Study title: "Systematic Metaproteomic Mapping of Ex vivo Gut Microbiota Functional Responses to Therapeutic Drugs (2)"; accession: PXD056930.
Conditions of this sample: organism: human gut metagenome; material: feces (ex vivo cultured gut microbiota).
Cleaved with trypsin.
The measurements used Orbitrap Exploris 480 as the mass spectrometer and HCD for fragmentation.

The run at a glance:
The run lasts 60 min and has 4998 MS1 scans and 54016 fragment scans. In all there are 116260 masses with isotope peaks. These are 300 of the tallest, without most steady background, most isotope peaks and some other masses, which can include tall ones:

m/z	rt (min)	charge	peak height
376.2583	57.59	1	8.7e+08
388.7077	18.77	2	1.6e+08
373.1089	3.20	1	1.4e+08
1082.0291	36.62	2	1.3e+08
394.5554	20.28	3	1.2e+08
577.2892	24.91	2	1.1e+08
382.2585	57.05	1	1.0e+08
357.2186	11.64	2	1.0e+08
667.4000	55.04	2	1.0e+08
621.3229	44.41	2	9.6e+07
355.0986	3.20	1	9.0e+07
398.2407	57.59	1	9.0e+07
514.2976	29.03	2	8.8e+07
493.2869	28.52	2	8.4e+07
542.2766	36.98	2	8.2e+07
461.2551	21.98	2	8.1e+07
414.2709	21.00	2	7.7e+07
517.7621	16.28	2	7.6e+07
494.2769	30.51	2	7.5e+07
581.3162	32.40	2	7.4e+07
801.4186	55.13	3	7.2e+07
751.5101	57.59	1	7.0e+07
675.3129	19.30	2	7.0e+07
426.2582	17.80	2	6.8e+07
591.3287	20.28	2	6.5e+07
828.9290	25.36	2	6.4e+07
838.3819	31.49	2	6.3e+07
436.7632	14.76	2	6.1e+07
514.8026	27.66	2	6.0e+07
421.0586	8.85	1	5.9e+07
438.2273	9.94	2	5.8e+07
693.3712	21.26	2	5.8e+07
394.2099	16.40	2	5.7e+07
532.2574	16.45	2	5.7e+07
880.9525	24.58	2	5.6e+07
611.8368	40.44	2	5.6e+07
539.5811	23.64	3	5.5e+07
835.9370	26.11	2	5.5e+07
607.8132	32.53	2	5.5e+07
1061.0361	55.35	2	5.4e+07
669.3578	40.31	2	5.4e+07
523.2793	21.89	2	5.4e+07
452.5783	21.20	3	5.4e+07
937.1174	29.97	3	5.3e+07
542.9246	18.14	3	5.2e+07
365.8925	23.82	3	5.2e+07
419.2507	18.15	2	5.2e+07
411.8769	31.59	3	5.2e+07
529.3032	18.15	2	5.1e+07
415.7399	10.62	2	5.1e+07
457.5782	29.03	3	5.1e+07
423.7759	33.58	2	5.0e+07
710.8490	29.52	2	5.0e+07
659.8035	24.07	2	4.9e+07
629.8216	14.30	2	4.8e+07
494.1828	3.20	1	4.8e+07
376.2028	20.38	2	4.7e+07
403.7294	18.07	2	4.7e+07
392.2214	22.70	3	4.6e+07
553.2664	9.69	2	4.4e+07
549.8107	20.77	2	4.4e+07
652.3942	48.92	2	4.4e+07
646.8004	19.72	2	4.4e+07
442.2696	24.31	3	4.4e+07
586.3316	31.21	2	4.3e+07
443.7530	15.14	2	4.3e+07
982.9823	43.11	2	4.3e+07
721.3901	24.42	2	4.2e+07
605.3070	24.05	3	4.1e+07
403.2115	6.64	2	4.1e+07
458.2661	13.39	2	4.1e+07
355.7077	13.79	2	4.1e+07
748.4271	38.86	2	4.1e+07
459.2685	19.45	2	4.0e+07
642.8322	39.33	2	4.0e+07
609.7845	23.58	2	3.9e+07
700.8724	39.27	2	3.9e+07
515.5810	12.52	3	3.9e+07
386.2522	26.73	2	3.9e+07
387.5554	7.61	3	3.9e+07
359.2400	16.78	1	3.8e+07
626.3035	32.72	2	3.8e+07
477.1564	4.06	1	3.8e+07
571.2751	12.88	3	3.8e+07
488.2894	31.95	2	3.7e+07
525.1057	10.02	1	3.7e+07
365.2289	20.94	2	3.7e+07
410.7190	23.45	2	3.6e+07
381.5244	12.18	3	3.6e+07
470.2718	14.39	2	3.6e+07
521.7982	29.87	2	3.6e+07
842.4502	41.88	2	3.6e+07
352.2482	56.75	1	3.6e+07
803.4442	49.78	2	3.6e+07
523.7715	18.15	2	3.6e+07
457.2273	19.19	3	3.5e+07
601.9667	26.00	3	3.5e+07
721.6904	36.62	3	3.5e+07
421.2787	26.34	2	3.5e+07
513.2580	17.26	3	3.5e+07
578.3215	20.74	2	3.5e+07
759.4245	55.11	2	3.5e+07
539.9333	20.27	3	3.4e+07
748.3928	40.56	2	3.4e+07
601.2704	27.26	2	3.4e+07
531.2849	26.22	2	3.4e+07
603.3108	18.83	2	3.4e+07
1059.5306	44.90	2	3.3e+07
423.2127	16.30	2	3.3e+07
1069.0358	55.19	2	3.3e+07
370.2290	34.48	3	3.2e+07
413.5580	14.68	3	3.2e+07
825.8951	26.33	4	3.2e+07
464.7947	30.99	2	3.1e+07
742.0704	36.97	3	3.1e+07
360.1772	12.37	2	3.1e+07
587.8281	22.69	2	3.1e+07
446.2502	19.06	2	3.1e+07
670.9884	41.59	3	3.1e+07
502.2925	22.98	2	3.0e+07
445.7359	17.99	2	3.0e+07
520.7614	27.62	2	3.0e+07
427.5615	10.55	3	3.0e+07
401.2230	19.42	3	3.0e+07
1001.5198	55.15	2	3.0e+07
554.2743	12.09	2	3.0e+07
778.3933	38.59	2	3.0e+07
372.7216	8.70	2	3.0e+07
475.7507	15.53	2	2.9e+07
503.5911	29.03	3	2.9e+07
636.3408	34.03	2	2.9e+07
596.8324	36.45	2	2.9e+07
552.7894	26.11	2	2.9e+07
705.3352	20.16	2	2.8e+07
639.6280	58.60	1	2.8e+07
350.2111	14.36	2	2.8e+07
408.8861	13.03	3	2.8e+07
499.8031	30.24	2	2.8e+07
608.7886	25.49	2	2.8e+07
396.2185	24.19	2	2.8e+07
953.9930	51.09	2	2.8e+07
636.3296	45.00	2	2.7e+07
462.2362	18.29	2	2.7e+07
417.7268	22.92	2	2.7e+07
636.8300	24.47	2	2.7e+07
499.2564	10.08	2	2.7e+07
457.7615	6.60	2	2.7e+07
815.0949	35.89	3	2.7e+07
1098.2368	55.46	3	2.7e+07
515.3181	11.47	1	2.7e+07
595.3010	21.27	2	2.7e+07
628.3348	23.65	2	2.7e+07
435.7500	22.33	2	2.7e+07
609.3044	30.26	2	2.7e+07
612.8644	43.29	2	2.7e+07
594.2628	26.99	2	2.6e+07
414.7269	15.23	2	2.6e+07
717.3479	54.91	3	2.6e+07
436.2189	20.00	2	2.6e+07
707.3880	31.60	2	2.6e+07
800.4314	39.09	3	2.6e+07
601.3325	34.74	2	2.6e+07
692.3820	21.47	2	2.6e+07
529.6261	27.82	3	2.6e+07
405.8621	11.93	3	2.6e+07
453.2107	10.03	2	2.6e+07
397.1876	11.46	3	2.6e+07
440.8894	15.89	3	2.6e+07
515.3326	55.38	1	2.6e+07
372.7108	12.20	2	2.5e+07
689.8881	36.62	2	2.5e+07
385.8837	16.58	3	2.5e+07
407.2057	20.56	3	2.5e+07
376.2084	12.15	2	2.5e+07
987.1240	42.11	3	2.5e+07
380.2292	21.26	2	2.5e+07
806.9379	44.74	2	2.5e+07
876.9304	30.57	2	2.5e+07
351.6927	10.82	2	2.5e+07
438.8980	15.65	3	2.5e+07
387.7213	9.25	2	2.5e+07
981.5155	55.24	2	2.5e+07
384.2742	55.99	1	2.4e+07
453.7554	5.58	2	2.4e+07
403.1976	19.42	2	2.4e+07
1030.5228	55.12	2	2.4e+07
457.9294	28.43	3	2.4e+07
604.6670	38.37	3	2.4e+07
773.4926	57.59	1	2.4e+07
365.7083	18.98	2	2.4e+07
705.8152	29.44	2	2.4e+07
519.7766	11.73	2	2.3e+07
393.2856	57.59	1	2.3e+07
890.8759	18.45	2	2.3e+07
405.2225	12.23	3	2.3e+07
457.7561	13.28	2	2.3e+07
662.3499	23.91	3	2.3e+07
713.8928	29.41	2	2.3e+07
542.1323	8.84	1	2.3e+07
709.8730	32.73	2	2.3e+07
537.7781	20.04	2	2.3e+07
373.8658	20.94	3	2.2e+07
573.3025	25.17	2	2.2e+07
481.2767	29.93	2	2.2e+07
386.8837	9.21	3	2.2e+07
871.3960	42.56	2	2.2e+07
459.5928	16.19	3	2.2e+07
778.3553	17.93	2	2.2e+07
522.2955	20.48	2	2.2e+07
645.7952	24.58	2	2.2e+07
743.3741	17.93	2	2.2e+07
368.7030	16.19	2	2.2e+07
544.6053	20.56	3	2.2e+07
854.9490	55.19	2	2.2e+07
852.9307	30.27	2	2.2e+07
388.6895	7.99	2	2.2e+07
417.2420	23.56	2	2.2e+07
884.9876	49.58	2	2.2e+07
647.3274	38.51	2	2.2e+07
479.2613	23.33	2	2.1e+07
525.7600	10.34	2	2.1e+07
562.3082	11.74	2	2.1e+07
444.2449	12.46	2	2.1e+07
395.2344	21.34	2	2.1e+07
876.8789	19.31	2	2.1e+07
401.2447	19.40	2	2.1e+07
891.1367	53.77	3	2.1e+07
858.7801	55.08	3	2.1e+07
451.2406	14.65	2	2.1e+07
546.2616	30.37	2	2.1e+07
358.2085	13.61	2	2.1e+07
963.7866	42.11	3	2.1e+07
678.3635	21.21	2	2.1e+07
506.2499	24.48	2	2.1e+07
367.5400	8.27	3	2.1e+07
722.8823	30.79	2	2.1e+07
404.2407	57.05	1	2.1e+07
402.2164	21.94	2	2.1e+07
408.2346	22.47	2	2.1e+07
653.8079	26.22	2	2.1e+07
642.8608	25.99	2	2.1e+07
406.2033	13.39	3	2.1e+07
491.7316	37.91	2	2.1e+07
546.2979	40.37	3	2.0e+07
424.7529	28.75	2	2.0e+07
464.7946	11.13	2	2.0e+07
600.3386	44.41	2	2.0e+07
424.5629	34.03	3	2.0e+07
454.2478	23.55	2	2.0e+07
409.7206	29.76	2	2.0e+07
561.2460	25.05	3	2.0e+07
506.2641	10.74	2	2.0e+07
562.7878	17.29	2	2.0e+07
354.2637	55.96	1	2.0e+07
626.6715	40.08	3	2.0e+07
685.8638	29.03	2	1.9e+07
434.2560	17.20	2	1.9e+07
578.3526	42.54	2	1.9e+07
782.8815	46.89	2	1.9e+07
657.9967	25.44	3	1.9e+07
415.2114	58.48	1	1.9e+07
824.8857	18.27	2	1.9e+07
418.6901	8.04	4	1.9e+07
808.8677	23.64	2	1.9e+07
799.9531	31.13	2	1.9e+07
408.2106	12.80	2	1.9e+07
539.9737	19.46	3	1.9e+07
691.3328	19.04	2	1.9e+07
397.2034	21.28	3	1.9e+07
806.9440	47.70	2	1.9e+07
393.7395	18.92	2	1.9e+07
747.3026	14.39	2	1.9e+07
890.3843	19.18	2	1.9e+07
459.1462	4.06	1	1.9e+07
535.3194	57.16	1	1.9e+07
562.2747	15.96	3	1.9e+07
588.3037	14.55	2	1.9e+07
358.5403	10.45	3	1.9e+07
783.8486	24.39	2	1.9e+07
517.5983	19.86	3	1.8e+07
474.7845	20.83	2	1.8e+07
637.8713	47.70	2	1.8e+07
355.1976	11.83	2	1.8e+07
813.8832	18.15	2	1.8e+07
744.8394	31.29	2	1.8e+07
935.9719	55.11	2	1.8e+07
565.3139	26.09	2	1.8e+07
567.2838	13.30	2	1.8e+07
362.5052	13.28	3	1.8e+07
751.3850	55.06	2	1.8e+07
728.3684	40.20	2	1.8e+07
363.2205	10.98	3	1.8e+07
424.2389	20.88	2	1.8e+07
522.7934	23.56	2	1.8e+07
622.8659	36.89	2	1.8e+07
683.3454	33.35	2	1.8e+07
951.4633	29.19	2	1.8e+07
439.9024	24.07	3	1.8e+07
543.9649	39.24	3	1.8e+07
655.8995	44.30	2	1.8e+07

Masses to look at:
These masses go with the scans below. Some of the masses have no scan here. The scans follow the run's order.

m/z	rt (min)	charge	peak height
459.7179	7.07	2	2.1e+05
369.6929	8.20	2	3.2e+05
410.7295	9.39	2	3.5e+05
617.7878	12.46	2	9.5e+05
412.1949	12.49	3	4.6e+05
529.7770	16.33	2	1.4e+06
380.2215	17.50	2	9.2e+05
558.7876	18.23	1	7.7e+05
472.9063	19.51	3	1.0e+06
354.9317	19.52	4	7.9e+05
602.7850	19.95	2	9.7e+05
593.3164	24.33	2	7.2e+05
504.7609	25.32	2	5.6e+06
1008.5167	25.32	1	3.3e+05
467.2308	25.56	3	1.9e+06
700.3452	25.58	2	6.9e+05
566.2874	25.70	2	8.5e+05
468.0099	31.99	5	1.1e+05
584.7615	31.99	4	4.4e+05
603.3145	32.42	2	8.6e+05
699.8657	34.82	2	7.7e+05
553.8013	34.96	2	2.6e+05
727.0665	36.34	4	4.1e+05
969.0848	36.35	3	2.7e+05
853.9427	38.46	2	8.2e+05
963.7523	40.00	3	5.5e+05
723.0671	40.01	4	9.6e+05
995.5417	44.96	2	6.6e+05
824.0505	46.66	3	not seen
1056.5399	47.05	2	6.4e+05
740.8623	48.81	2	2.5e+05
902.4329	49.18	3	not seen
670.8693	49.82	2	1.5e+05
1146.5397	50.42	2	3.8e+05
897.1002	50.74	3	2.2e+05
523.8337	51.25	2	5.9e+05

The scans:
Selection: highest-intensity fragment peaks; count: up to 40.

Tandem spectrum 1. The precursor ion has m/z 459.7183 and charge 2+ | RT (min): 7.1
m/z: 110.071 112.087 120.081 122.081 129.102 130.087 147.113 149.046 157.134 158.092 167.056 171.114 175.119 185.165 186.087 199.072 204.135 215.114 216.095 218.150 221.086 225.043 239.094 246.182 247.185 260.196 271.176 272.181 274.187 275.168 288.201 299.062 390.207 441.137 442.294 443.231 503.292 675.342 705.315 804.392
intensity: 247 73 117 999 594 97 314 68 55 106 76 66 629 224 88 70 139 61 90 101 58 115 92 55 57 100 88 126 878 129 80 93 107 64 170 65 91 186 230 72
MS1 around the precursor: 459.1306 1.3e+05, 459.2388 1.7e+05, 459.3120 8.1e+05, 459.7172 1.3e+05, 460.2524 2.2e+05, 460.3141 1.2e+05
Explained peaks: 175.12 y1, 390.21 y3, 503.29 y4, 675.34 y6, 804.39 y7, 158.09 y1-NH3, 216.10 a2, 112.09 imm. R-NH3
Proposed sequence: NEGDINTR
ID confidence: confident, 99%

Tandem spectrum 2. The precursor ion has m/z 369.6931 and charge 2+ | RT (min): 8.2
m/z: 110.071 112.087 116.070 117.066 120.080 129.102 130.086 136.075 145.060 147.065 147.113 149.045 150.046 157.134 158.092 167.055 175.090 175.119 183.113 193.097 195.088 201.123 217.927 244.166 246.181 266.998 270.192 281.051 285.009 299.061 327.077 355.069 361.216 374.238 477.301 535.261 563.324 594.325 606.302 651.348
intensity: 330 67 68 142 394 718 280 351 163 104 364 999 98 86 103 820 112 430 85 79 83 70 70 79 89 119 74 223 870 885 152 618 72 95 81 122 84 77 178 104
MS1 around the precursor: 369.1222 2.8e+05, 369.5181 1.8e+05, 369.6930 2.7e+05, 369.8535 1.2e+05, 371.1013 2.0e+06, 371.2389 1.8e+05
Explained peaks: 147.11 y1, 246.18 y2, 374.24 y4, 594.33 y6, 651.35 y7, 145.06 b2, 129.10 y1-H2O, 130.09 y1-NH3, 117.07 a2, 136.08 imm. Y
Proposed sequence: SGGYGAVK
ID confidence: likely, 80%

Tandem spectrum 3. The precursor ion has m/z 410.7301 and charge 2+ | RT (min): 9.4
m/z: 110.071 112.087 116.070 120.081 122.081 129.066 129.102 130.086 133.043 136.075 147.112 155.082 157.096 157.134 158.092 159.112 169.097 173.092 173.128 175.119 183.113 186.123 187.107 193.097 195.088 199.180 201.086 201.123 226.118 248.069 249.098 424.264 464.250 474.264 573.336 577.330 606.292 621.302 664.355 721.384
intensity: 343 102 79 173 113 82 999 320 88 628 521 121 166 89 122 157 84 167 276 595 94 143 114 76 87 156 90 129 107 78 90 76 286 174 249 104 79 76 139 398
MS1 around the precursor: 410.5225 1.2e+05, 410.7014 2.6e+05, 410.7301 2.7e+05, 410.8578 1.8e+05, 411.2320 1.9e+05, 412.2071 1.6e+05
Explained peaks: 175.12 y1, 464.25 y4, 577.33 y5, 664.36 y6, 721.38 y7, 157.10 b2, 158.09 y1-NH3, 226.12 b3-H2O, 129.10 a2, 112.09 imm. R-NH3
Proposed sequence: VGSITTSR
ID confidence: confident, 99%

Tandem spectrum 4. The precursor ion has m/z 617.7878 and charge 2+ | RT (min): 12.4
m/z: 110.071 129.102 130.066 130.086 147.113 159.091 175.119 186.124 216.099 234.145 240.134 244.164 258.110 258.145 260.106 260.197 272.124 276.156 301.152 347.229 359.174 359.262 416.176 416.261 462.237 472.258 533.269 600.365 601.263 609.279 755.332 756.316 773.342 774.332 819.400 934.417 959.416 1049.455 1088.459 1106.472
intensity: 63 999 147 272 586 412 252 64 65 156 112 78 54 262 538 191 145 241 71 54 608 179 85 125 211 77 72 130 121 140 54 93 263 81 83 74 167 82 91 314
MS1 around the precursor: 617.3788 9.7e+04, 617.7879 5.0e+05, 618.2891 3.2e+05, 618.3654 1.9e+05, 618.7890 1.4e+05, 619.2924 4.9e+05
Explained peaks: 147.11 y1, 276.16 y2, 462.24 y3, 533.27 y4, 819.40 y7, 934.42 y8, 1049.46 y9, 1106.47 y10, 186.12 b2, 301.15 b3, 416.18 b4, 601.26 b6, 773.34 b8, 959.42 b9, 1088.46 b10, 129.10 y1-H2O, 130.09 y1-NH3, 258.15 y2-H2O, 755.33 b8-H2O, 756.32 b8-NH3, 609.28 precursor-NH3++, 216.10 NT internal, 159.09 imm. W
Proposed sequence: KGDDANTAWEK
ID confidence: confident, 99%

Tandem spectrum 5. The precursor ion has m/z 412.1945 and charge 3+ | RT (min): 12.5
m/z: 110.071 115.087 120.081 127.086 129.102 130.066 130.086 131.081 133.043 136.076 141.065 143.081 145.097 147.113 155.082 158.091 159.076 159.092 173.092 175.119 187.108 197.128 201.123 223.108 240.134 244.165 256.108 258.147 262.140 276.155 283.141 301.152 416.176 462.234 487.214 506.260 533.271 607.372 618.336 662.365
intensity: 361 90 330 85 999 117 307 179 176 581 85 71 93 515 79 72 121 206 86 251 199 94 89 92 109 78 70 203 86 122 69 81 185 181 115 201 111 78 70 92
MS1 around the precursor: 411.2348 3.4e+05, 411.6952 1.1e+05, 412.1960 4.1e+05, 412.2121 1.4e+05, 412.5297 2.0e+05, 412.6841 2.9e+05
Same neutral mass as scan 4, in a different charge state and at about the same time. The peaks in common include scan 4's b3, b4, y1, y2, y3 and y4.
Explained peaks: 147.11 y1, 276.16 y2, 462.23 y3, 533.27 y4, 301.15 b3, 416.18 b4, 487.21 b5, 129.10 y1-H2O, 130.09 y1-NH3, 258.15 y2-H2O, 130.07 y2-NH3++, 223.11 y3-NH3++, 283.14 b3-H2O, 159.09 imm. W
Proposed sequence: KGDDANTAWEK
ID confidence: confident, 99%

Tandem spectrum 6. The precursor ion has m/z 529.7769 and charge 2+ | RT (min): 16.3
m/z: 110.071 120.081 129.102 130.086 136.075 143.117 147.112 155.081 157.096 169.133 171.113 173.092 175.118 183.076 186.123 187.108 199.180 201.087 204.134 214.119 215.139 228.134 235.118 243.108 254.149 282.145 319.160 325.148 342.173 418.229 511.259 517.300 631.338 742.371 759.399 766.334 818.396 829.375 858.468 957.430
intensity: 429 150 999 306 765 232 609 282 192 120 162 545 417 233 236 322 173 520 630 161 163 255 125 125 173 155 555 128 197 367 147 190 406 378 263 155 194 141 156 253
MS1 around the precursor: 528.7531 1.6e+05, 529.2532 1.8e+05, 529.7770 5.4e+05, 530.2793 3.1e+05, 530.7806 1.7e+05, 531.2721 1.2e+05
Explained peaks: 147.11 y1, 204.13 y2, 319.16 y3, 418.23 y4, 517.30 y5, 631.34 y6, 759.40 y7, 858.47 y8, 201.09 b2, 129.10 y1-H2O, 130.09 y1-NH3, 186.12 y2-H2O, 187.11 y2-NH3, 742.37 y7-NH3, 183.08 b2-H2O, 282.15 b3-H2O, 173.09 a2, 143.12 AV-CO internal, 171.11 AV internal, 214.12 NV internal, 228.13 VQ internal, 243.11 QN internal
Proposed sequence: EAVQNVVDGK
ID confidence: confident, 99%

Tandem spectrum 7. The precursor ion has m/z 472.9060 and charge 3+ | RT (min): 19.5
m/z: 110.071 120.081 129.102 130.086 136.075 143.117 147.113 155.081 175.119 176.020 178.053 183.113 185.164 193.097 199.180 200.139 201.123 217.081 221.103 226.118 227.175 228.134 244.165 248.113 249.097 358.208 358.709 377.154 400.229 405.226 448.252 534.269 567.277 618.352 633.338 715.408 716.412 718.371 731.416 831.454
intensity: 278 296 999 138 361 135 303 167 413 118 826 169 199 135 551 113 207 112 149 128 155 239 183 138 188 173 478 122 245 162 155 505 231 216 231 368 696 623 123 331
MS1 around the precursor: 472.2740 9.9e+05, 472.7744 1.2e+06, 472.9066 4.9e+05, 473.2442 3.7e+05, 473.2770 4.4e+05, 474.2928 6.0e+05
Explained peaks: 175.12 y1, 405.23 y3, 534.27 y4, 633.34 y5, 248.11 b2-H2O, 249.10 b2-NH3, 377.15 b3-NH3, 110.07 imm. H, 120.08 imm. F
Proposed sequence: QHQFDKVEMVR
ID confidence: probable, 90%

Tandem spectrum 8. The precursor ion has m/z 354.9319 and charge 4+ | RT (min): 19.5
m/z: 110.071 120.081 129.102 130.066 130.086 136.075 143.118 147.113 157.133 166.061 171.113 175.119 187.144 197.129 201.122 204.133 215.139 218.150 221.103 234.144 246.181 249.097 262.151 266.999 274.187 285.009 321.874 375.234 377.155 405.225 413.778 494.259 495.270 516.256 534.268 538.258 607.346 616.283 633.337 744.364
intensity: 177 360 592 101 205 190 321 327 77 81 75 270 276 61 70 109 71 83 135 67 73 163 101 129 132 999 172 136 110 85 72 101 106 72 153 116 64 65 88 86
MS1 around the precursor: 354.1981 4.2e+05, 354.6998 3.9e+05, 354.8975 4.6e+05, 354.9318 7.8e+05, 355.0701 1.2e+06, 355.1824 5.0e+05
The same neutral mass as scan 7, in a different charge state and at about the same time. The peaks in common include scan 7's y1, y3, y4 and y5.
Explained peaks: 175.12 y1, 274.19 y2, 405.23 y3, 534.27 y4, 633.34 y5, 516.26 y4-H2O, 249.10 b2-NH3, 377.16 b3-NH3, 110.07 imm. H, 120.08 imm. F
Proposed sequence: QHQFDKVEMVR
ID confidence: confident, 99%

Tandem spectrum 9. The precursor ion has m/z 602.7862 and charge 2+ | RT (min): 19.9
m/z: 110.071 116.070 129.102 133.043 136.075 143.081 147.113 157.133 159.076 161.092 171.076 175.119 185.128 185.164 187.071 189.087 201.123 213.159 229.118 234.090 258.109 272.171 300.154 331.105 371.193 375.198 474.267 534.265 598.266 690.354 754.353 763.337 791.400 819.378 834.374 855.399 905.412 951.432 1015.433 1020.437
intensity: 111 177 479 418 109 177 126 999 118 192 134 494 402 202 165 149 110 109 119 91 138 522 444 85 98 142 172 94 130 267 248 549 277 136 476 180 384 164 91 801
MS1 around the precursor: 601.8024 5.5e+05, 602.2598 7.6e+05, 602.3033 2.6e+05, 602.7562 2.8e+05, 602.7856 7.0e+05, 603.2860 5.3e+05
Explained peaks: 175.12 y1, 375.20 y3, 474.27 y4, 763.34 y6, 834.37 y7, 905.41 y8, 1020.44 y9, 185.13 b2, 300.15 b3, 371.19 b4, 157.13 a2, 143.08 AA internal, 159.08 DA-CO internal, 187.07 DA internal, 201.12 LD-CO internal, 229.12 LD internal, 258.11 DAA internal, 133.04 imm. C(cam)
Proposed sequence: ALDAAC(+57.02)EVAER
ID confidence: confident, 99%

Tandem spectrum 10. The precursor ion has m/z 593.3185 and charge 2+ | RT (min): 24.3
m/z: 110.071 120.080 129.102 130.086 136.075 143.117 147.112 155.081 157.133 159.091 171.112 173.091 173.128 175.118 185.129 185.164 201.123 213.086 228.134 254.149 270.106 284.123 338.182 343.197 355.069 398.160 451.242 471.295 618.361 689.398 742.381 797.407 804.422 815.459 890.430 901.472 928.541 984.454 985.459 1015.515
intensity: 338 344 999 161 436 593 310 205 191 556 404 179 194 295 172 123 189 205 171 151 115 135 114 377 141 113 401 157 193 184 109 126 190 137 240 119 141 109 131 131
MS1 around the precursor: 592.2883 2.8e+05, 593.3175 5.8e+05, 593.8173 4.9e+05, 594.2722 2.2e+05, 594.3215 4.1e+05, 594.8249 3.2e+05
Explained peaks: 343.20 y4, 471.30 y5, 618.36 y6, 689.40 y7, 804.42 y8, 901.47 y9, 451.24 y9++, 1015.52 y11, 171.11 b2, 228.13 b3, 143.12 a2, 254.15 PGV internal, 270.11 GPD internal, 284.12 PDA internal, 120.08 imm. F
Proposed sequence: VAGGPDAFKPGVA
ID confidence: confident, 99%

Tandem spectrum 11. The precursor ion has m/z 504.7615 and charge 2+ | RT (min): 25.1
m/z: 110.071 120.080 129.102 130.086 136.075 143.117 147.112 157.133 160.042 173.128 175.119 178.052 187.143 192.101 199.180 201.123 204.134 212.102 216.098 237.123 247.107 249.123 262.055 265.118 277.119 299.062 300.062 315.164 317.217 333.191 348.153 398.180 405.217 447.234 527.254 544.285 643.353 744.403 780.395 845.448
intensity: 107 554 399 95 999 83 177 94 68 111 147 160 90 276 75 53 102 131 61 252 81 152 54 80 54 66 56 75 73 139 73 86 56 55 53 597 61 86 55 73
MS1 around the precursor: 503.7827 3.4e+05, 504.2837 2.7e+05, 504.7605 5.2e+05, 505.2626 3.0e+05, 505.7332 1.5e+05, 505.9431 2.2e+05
Explained peaks: 147.11 y1, 333.19 y2, 447.23 y3, 544.29 y4, 643.35 y5, 744.40 y6, 845.45 y7, 265.12 b2, 129.10 y1-H2O, 130.09 y1-NH3, 527.25 y4-NH3, 247.11 b2-H2O, 348.15 b3-H2O, 237.12 a2, 173.13 TV-CO internal, 201.12 TV internal, 212.10 PN internal, 398.18 PNW internal, 136.08 imm. Y
Proposed sequence: YTTVPNWK
ID confidence: confident, 99%

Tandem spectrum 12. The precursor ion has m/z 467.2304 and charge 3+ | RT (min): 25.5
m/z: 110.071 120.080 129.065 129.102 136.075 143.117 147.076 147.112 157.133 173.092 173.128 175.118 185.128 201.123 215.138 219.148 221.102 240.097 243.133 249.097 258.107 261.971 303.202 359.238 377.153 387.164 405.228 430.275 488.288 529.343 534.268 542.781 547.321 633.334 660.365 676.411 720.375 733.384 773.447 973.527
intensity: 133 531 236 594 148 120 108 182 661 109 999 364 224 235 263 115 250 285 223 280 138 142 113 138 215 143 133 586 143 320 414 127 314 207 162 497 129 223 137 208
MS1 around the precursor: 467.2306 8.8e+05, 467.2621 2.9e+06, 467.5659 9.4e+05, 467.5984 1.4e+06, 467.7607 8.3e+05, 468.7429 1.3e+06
Relative to scan 7, the neutral mass is about 17.03 Da lighter. Recurring here: scan 7's y1, y3, y4 and y5.
Explained peaks: 175.12 y1, 405.23 y3, 534.27 y4, 633.33 y5, 249.10 b2, 377.15 b3, 221.10 a2, 110.07 imm. H, 120.08 imm. F
Proposed sequence: (-17.03)-QHQFDKVEMVR
ID confidence: confident, 99%

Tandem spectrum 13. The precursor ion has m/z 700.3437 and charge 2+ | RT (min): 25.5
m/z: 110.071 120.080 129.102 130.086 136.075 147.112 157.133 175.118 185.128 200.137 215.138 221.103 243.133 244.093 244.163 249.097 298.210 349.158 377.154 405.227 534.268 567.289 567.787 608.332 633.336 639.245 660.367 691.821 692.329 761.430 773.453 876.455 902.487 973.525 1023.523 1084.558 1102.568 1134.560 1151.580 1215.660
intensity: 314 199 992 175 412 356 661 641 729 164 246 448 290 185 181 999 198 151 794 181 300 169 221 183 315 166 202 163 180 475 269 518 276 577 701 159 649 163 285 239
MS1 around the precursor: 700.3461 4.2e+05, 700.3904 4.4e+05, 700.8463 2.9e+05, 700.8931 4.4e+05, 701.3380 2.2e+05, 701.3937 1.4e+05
The same neutral mass as scan 12, at another charge and at about the same time. The peaks in common include scan 12's b2, b3, y1, y3, y4 and y5.
Explained peaks: 175.12 y1, 405.23 y3, 534.27 y4, 633.34 y5, 761.43 y6, 876.46 y7, 1023.52 y8, 1151.58 y9, 249.10 b2, 377.15 b3, 639.25 b5, 1134.56 y9-NH3, 567.29 y9-H2O++, 567.79 y9-NH3++, 221.10 a2, 349.16 a3, 691.82 precursor-NH3++, 110.07 imm. H, 120.08 imm. F, 692.33 precursor-NH3++ isotope
Proposed sequence: (-17.03)-QHQFDKVEMVR
ID confidence: confident, 99%
Probably mixed in: ALIEAELEQQKK/2 at m/z 700.39, with 147.11 y1, 185.13 b2, 298.21 b3, 660.37 y5, 773.45 y6, 902.49 y7, 973.53 y8, 1102.57 y9, 1215.66 y10

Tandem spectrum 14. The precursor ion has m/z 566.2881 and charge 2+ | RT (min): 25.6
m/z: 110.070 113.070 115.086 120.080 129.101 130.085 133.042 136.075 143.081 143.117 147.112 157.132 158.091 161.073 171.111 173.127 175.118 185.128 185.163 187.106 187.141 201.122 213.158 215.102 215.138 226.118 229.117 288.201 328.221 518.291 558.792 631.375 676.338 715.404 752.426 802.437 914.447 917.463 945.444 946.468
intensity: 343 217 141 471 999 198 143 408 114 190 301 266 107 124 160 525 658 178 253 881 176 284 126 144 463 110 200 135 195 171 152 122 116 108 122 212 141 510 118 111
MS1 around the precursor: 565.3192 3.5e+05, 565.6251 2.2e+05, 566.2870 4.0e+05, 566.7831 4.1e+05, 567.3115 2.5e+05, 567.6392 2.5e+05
Explained peaks: 175.12 y1, 288.20 y2, 518.29 y4, 631.38 y5, 802.44 y7, 917.46 y8, 215.10 b2, 158.09 y1-NH3, 187.11 a2
Proposed sequence: DVDGNITELR
ID confidence: confident, 99%

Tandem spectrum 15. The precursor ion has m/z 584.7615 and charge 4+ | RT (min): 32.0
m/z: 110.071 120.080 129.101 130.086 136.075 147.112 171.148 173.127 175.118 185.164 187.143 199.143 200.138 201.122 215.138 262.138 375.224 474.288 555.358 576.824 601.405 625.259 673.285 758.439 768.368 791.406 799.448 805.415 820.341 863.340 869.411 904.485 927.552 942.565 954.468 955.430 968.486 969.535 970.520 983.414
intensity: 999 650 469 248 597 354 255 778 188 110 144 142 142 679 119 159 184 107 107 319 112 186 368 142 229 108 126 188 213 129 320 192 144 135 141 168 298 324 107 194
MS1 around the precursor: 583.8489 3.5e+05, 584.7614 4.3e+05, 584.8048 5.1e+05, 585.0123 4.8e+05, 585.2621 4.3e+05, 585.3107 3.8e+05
Explained peaks: 147.11 y1, 262.14 y2, 375.22 y3, 474.29 y4, 673.29 b6, 983.41 b8, 625.26 b10++, 863.34 b14++, 129.10 y1-H2O, 130.09 y1-NH3, 110.07 imm. H, 120.08 imm. F, 136.08 imm. Y
Proposed sequence: TREGNDFYHEMEESHVLDK
ID confidence: probable, 90%

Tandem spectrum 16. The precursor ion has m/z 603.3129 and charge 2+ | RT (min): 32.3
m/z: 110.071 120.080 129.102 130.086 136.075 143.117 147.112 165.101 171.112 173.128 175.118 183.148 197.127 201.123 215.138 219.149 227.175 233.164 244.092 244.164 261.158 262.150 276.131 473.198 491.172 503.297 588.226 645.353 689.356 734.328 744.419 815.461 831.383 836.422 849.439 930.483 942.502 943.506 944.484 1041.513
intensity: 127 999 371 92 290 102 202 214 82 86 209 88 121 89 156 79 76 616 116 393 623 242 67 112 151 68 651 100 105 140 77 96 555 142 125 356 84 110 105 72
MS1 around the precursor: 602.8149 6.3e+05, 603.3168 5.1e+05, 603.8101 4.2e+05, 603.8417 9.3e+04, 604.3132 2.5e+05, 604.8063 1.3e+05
Explained peaks: 175.12 y1, 645.35 y5, 744.42 y6, 815.46 y7, 930.48 y8, 276.13 b2, 1041.51 y9-NH3, 120.08 imm. F
Proposed sequence: FQDAVEEIVR
ID confidence: confident, 99%

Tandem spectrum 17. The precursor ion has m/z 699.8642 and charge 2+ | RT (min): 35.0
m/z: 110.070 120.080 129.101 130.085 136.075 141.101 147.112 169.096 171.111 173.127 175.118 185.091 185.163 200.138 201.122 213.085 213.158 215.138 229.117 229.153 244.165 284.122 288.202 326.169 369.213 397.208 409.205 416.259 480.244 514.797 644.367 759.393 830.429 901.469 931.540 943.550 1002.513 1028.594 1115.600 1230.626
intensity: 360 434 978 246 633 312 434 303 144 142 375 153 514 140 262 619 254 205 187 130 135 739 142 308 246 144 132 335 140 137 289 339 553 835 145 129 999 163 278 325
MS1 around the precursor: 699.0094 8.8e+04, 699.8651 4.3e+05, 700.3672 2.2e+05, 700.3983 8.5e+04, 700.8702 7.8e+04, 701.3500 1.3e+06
Explained peaks: 175.12 y1, 416.26 y4, 644.37 y6, 759.39 y7, 830.43 y8, 901.47 y9, 1002.51 y10, 1115.60 y11, 1230.63 y12, 169.10 b2, 284.12 b3, 397.21 b4, 480.24 b5-H2O, 141.10 a2, 369.21 a4, 171.11 AV internal, 185.09 PD-CO internal, 201.12 DL-CO internal, 213.09 PD internal, 215.14 LT internal, 229.12 DL internal, 326.17 PDL internal
Proposed sequence: APDLTAADIDAAVR
ID confidence: confident, 99%

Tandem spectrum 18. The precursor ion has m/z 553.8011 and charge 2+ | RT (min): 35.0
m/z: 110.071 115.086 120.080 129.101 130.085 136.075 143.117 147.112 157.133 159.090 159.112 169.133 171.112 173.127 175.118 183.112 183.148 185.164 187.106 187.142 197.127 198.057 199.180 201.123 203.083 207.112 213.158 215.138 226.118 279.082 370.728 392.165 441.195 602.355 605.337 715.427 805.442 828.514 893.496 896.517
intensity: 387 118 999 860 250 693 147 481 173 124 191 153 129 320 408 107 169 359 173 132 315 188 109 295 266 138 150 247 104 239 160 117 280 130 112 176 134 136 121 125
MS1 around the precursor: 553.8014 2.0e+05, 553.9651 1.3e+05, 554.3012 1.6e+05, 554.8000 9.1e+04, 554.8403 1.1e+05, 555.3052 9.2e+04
Explained peaks: 147.11 y1, 715.43 y7, 828.51 y8, 279.08 b2, 392.17 b3, 129.10 y1-H2O, 130.09 y1-NH3, 201.12 y2-NH3
Proposed sequence: M(+15.99)MILAAELAK
ID confidence: possible, 55%
Could also be: MM(+15.99)ILAAELAK (unlikely, 35%)
Too few site-determining ions to place the modification firmly.

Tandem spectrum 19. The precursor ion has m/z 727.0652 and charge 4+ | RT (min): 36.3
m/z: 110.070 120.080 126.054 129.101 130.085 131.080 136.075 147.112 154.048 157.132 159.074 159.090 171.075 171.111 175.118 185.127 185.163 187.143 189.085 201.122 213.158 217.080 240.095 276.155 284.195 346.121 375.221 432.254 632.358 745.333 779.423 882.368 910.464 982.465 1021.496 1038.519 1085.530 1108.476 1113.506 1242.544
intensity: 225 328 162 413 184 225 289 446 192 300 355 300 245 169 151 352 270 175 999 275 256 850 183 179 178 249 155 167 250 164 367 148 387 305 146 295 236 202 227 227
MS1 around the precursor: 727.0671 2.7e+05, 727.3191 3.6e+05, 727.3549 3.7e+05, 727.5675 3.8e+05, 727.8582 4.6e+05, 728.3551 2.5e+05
Explained peaks: 147.11 y1, 432.25 y3, 1108.48 y9, 745.33 y12++, 217.08 b2, 346.12 b3, 129.10 y1-H2O, 130.09 y1-NH3, 189.09 a2, 110.07 imm. H, 120.08 imm. F, 159.09 imm. W
Proposed sequence: SEEVNEM(+15.99)AEHPFPHFTSC(+57.02)C(+57.02)PAWVK
ID confidence: probable, 90%

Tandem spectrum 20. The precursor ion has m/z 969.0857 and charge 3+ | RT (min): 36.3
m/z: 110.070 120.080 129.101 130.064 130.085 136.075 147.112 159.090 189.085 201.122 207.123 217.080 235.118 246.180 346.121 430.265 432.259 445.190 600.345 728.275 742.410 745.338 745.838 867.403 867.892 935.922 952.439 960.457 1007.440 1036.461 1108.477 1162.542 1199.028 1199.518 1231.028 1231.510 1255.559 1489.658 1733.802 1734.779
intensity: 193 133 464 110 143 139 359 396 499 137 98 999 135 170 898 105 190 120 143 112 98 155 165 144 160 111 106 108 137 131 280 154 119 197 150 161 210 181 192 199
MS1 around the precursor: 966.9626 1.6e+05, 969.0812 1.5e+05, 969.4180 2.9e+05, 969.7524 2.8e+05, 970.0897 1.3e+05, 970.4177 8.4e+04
Same neutral mass as scan 19, at another charge and at about the same time. Recurring here: scan 19's b2, b3, y1, y3, y9 and y12++.
Explained peaks: 147.11 y1, 246.18 y2, 432.26 y3, 600.35 y5, 1007.44 y8, 1108.48 y9, 1255.56 y10, 1489.66 y12, 745.34 y12++, 1733.80 y14, 867.40 y14++, 935.92 y15++, 1231.03 y20++, 217.08 b2, 346.12 b3, 445.19 b4, 129.10 y1-H2O, 130.09 y1-NH3, 1199.03 y20-CH4SO++, 189.09 a2, 207.12 HP-CO internal, 235.12 HP internal, 110.07 imm. H, 120.08 imm. F, 159.09 imm. W, 745.84 y12++ isotope
Proposed sequence: SEEVNEM(+15.99)AEHPFPHFTSC(+57.02)C(+57.02)PAWVK
ID confidence: confident, 99%

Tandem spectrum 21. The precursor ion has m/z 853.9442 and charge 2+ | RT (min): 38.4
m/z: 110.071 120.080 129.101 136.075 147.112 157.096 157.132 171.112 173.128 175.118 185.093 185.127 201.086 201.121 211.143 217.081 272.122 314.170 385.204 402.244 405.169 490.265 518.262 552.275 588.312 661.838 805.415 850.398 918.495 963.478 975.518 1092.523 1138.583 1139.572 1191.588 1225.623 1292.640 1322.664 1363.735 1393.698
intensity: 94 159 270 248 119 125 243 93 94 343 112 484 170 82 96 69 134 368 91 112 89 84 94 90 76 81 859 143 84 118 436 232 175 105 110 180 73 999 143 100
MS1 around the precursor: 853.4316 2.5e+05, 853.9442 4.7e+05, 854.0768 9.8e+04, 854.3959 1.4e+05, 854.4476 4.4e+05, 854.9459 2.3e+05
Explained peaks: 175.12 y1, 552.28 y4, 805.42 y7, 918.50 y8, 975.52 y9, 1138.58 y10, 1225.62 y11, 1322.66 y12, 661.84 y12++, 1393.70 y13, 185.13 b2, 314.17 b3, 385.20 b4, 157.13 a2, 129.10 GV-CO internal, 157.10 GV internal, 171.11 GL internal, 185.09 PS internal, 201.09 AE internal, 211.14 LP internal, 272.12 AEA internal, 136.08 imm. Y
Proposed sequence: LAEAPSYGLPGVVYDR
ID confidence: confident, 99%

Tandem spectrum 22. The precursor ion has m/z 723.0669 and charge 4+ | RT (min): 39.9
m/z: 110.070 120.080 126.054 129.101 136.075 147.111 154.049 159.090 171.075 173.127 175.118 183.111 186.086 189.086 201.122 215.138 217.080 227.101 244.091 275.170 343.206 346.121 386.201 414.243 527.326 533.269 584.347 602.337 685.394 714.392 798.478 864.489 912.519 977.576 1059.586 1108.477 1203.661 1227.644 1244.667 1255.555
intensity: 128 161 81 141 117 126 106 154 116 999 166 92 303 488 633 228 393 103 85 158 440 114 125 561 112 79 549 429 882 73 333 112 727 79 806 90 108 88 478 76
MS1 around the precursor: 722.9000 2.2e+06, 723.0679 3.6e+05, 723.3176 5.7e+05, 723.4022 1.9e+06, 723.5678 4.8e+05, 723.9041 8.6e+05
Against scan 19, the neutral mass is about 15.99 Da lighter. Recurring here: scan 19's b2, b3, y1 and y9.
Explained peaks: 147.11 y1, 1108.48 y9, 1255.56 y10, 217.08 b2, 346.12 b3, 129.10 y1-H2O, 189.09 a2, 110.07 imm. H, 120.08 imm. F, 159.09 imm. W
Proposed sequence: SEEVNEMAEHPFPHFTSC(+57.02)C(+57.02)PAWVK
ID confidence: possible, 60%
Probably mixed in: SIGQFNLTGIAPAR/2 at m/z 722.90, with 175.12 y1, 201.12 b2, 343.21 y3, 386.20 b4, 414.24 y4, 527.33 y5, 533.27 b5, 584.35 y6, 685.39 y7, 798.48 y8, 912.52 y9, 1059.59 y10, 1244.67 y12

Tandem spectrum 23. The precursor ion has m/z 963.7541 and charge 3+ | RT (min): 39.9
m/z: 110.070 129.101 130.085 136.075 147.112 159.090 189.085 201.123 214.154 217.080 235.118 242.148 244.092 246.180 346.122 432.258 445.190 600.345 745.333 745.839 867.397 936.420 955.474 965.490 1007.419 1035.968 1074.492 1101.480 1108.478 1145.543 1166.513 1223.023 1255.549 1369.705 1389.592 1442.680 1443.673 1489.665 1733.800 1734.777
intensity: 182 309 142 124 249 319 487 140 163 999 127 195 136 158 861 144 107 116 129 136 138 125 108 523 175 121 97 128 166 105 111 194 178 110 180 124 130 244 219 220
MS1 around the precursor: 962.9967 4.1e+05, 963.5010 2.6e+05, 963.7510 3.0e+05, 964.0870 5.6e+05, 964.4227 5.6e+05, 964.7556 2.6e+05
Compared with scan 19, the neutral mass is about 15.99 Da lighter. Recurring here: that scan's b2, b3, y1, y3, y9 and y12++.
Explained peaks: 147.11 y1, 246.18 y2, 432.26 y3, 600.35 y5, 1108.48 y9, 1255.55 y10, 1489.67 y12, 745.33 y12++, 867.40 y14++, 1035.97 y17++, 1101.48 y18++, 1223.02 y20++, 217.08 b2, 346.12 b3, 445.19 b4, 129.10 y1-H2O, 130.09 y1-NH3, 189.09 a2, 235.12 HP internal, 244.09 NE internal, 110.07 imm. H, 159.09 imm. W, 745.84 y12++ isotope
Proposed sequence: SEEVNEMAEHPFPHFTSC(+57.02)C(+57.02)PAWVK
ID confidence: confident, 99%

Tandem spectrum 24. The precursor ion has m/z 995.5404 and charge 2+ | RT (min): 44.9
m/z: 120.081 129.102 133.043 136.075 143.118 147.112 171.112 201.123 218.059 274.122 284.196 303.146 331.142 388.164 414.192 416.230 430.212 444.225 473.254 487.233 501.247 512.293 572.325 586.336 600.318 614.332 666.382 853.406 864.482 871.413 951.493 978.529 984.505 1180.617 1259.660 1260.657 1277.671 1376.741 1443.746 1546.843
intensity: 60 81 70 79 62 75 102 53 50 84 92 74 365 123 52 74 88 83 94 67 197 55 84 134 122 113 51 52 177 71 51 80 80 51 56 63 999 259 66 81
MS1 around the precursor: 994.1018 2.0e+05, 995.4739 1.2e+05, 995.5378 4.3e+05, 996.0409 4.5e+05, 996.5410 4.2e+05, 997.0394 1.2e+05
Explained peaks: 147.11 y1, 666.38 y6, 864.48 y8, 978.53 y9, 1180.62 y11, 1277.67 y12, 1376.74 y13, 1546.84 y15, 171.11 b2, 284.20 b3, 444.23 b4, 501.25 b5, 614.33 b6, 129.10 y1-H2O, 1259.66 y12-H2O, 143.12 a2, 416.23 a4, 473.25 a5, 586.34 a6, 218.06 C(+57.02)G internal, 274.12 IC(+57.02) internal, 331.14 IC(+57.02)G internal, 430.21 C(+57.02)GIV internal, 120.08 imm. F, 133.04 imm. C(cam), 1260.66 y12-H2O isotope
Proposed sequence: GIIC(+57.02)GIVPTTNPTSTAIFK
ID confidence: confident, 99%

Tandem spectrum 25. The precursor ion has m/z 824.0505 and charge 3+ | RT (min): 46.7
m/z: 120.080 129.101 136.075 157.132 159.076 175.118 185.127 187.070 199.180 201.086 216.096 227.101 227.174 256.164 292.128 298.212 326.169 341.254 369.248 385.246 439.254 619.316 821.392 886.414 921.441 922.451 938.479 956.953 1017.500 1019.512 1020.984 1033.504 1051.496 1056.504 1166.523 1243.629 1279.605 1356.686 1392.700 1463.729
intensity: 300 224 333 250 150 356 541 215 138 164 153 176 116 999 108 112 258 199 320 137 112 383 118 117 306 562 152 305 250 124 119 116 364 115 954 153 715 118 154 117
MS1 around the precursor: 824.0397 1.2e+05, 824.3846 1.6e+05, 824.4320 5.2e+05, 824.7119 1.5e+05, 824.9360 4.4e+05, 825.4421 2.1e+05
Explained peaks: 175.12 y1, 619.32 y5, 821.39 y14++, 921.44 y16++, 956.95 y17++, 1020.98 y18++, 1056.50 y19++, 187.07 b2, 159.08 a2, 216.10 a3, 120.08 imm. F, 136.08 imm. Y
Proposed sequence: GEGDAQAAEIYAEAFGRDPEFAR
ID confidence: probable, 90%
Probably mixed in: IAALLDEGSFVELDR/2 at m/z 824.44, with 185.13 b2, 256.16 b3, 369.25 b4, 922.45 y8, 1051.50 y9, 1166.52 y10, 1279.61 y11, 1463.73 y13

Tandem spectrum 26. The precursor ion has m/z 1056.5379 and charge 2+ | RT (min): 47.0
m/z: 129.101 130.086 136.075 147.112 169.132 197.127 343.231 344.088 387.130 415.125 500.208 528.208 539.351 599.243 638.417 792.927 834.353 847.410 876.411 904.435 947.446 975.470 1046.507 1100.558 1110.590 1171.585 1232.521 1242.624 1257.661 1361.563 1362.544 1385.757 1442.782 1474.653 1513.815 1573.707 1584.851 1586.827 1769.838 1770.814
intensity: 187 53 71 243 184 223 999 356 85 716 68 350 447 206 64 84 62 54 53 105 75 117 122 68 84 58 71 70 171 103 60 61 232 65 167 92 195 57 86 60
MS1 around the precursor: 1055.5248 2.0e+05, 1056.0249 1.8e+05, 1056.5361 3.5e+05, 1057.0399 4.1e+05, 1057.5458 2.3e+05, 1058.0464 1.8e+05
Explained peaks: 147.11 y1, 343.23 y3, 539.35 y5, 638.42 y6, 1110.59 y10, 1257.66 y11, 1385.76 y12, 1442.78 y13, 1513.82 y14, 1584.85 y15, 792.93 y15++, 344.09 b3, 415.13 b4, 528.21 b5, 599.24 b6, 1232.52 b12, 1361.56 b13, 1474.65 b14, 1573.71 b15, 1769.84 b17, 129.10 y1-H2O, 130.09 y1-NH3, 876.41 b17-H2O++, 387.13 a4, 169.13 VP-CO internal, 197.13 VP internal
Proposed sequence: C(+39.99)EAAIAAGKFDDEIVPVPVK
ID confidence: likely, 70%

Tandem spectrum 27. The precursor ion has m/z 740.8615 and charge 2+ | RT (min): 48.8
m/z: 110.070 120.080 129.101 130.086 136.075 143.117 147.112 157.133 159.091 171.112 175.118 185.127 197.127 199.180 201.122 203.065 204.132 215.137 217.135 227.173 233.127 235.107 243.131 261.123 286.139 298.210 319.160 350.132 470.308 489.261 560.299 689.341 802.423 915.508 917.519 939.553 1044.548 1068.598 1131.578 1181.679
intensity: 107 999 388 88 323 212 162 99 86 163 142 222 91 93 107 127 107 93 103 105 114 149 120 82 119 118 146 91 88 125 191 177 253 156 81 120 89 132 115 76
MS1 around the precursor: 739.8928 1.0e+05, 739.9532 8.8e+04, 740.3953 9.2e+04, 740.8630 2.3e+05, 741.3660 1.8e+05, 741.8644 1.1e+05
Explained peaks: 147.11 y1, 204.13 y2, 319.16 y3, 489.26 y5, 560.30 y6, 689.34 y7, 802.42 y8, 915.51 y9, 1044.55 y10, 1131.58 y11, 203.07 b2, 350.13 b3, 129.10 y1-H2O, 130.09 y1-NH3, 143.12 GI-CO internal, 171.11 GI internal, 199.18 II-CO internal, 215.14 EI-CO internal, 227.17 II internal, 235.11 FS internal, 243.13 EI internal, 286.14 GID internal, 120.08 imm. F
Proposed sequence: SDFSEIIEAGIDGK
ID confidence: confident, 99%

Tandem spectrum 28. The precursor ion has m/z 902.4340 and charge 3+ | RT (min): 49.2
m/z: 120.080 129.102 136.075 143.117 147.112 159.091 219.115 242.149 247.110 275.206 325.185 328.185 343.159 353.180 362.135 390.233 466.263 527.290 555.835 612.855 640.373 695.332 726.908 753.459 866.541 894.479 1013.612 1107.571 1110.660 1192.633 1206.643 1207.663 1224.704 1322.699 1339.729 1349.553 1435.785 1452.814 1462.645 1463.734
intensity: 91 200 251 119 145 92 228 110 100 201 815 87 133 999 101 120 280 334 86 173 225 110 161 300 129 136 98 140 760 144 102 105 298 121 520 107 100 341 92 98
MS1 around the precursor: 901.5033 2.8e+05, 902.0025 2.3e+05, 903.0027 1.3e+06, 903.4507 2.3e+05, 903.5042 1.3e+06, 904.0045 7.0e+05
Explained peaks: 147.11 y1, 1107.57 y10, 1206.64 y11, 247.11 b2, 362.14 b3, 129.10 y1-H2O, 219.12 a2, 120.08 imm. F, 136.08 imm. Y, 159.09 imm. W
Proposed sequence: M(+15.99)VDVSDDSLYTAWVGSNFKLEGQK
ID confidence: possible, 60%

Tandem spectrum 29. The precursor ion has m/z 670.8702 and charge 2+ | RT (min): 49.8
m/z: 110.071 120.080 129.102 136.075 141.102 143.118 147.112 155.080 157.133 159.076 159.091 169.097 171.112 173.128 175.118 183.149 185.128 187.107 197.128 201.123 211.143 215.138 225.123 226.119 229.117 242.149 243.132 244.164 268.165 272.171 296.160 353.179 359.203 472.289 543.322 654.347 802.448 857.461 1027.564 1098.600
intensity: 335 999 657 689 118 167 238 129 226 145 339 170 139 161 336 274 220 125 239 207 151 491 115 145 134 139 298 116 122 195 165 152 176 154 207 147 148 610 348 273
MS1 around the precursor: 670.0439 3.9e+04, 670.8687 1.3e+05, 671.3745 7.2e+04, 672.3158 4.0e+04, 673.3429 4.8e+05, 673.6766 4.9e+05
Explained peaks: 175.12 y1, 272.17 y2, 359.20 y3, 472.29 y4, 543.32 y5, 857.46 y7, 1027.56 y9, 1098.60 y10, 243.13 b2, 654.35 y6-NH3, 225.12 b2-H2O, 296.16 b3-H2O, 353.18 b4-H2O, 215.14 a2, 242.15 LAG internal, 159.09 imm. W
Proposed sequence: ELAGLWQALSPR
ID confidence: confident, 99%

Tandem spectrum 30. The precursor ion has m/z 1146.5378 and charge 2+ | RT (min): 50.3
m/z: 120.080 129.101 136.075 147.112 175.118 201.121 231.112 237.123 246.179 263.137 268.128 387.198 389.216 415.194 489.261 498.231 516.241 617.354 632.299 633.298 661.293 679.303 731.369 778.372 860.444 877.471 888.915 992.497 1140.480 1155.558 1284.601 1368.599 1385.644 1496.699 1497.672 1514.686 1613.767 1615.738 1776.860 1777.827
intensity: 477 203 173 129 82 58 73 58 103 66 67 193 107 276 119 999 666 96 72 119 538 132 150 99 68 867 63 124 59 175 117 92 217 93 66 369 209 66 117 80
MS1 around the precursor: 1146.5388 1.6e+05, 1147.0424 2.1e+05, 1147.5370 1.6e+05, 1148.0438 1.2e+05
Explained peaks: 147.11 y1, 246.18 y2, 489.26 y4, 617.35 y5, 877.47 y7, 992.50 y8, 1155.56 y9, 1284.60 y10, 1385.64 y11, 1514.69 y12, 1613.77 y13, 888.92 y14++, 268.13 b3, 415.19 b4, 516.24 b5, 679.30 b6, 778.37 b7, 129.10 y1-H2O, 860.44 y7-NH3, 1497.67 y12-NH3, 498.23 b5-H2O, 661.29 b6-H2O, 387.20 a4, 263.14 YV internal, 389.22 PYK internal, 632.30 PYKNE internal, 731.37 PYKNEV internal, 120.08 imm. F, 136.08 imm. Y
Proposed sequence: IN(-17.03)GFTYVETEYDPYKNEVK
ID confidence: likely, 70%

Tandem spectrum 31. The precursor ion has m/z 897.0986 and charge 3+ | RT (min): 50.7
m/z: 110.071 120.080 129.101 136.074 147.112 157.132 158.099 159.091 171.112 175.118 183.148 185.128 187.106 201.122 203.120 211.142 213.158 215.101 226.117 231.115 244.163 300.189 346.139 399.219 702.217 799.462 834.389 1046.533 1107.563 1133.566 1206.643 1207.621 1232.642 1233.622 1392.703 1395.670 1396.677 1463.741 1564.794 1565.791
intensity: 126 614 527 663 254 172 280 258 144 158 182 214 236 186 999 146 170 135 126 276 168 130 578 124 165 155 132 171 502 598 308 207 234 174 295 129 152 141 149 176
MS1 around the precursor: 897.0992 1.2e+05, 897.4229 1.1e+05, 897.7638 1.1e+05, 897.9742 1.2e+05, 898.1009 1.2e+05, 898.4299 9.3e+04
Explained peaks: 147.11 y1, 1107.56 y10, 1206.64 y11, 1392.70 y12, 1463.74 y13, 1564.79 y14, 231.12 b2, 346.14 b3, 129.10 y1-H2O, 203.12 a2, 187.11 VS internal, 201.12 SL internal, 215.10 VD internal, 120.08 imm. F, 136.07 imm. Y, 159.09 imm. W, 1565.79 y14 isotope
Proposed sequence: MVDVSDDSLYTAWVGSNFKLEGQK
ID confidence: probable, 90%

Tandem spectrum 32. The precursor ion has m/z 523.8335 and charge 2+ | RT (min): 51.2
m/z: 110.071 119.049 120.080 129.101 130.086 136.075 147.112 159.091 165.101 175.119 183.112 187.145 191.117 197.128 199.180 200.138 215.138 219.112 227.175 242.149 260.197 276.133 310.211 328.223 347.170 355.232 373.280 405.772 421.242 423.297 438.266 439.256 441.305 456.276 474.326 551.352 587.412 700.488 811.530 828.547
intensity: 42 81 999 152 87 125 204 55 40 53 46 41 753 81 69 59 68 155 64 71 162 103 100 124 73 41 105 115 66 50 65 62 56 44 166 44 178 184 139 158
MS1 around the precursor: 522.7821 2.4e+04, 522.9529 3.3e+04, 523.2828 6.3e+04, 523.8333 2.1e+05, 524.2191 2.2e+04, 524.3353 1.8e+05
Explained peaks: 147.11 y1, 260.20 y2, 373.28 y3, 474.33 y4, 587.41 y5, 700.49 y6, 828.55 y7, 219.11 b2, 347.17 b3, 129.10 y1-H2O, 130.09 y1-NH3, 811.53 y7-NH3, 405.77 y7-H2O++, 191.12 a2, 187.15 IT-CO internal, 197.13 IT-H2O internal, 199.18 LI-CO internal, 215.14 IT internal, 227.18 LI internal, 242.15 QL internal, 276.13 FQ internal, 310.21 LIT-H2O internal, 328.22 LIT internal, 355.23 QLI internal, 441.31 LITL internal, 456.28 QLIT internal, 120.08 imm. F
Proposed sequence: AFQLITLLK
ID confidence: confident, 99%

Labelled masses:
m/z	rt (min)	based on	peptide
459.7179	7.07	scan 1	NEGDINTR
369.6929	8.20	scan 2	SGGYGAVK (uncertain)
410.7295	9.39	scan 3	VGSITTSR
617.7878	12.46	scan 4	KGDDANTAWEK
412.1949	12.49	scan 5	KGDDANTAWEK
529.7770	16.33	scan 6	EAVQNVVDGK
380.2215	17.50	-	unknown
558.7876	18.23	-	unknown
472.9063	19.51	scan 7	QHQFDKVEMVR
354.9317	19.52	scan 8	QHQFDKVEMVR
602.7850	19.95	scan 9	ALDAAC(+57.02)EVAER
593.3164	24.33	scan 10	VAGGPDAFKPGVA
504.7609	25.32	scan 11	YTTVPNWK
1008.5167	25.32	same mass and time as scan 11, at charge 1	YTTVPNWK
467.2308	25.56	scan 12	(-17.03)-QHQFDKVEMVR
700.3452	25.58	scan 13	(-17.03)-QHQFDKVEMVR
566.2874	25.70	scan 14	DVDGNITELR
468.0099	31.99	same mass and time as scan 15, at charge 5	TREGNDFYHEMEESHVLDK
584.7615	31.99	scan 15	TREGNDFYHEMEESHVLDK
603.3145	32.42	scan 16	FQDAVEEIVR
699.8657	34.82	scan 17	APDLTAADIDAAVR
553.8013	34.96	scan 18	M(+15.99)MILAAELAK (site uncertain)
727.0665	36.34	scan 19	SEEVNEM(+15.99)AEHPFPHFTSC(+57.02)C(+57.02)PAWVK
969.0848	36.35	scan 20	SEEVNEM(+15.99)AEHPFPHFTSC(+57.02)C(+57.02)PAWVK
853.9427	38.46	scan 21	LAEAPSYGLPGVVYDR
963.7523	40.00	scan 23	SEEVNEMAEHPFPHFTSC(+57.02)C(+57.02)PAWVK
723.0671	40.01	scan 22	SEEVNEMAEHPFPHFTSC(+57.02)C(+57.02)PAWVK (uncertain)
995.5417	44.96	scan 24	GIIC(+57.02)GIVPTTNPTSTAIFK
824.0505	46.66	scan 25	GEGDAQAAEIYAEAFGRDPEFAR
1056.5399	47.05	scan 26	C(+39.99)EAAIAAGKFDDEIVPVPVK (uncertain)
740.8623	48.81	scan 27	SDFSEIIEAGIDGK
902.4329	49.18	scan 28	M(+15.99)VDVSDDSLYTAWVGSNFKLEGQK (uncertain)
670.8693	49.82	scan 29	ELAGLWQALSPR
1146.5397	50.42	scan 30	IN(-17.03)GFTYVETEYDPYKNEVK (uncertain)
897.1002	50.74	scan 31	MVDVSDDSLYTAWVGSNFKLEGQK
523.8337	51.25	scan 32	AFQLITLLK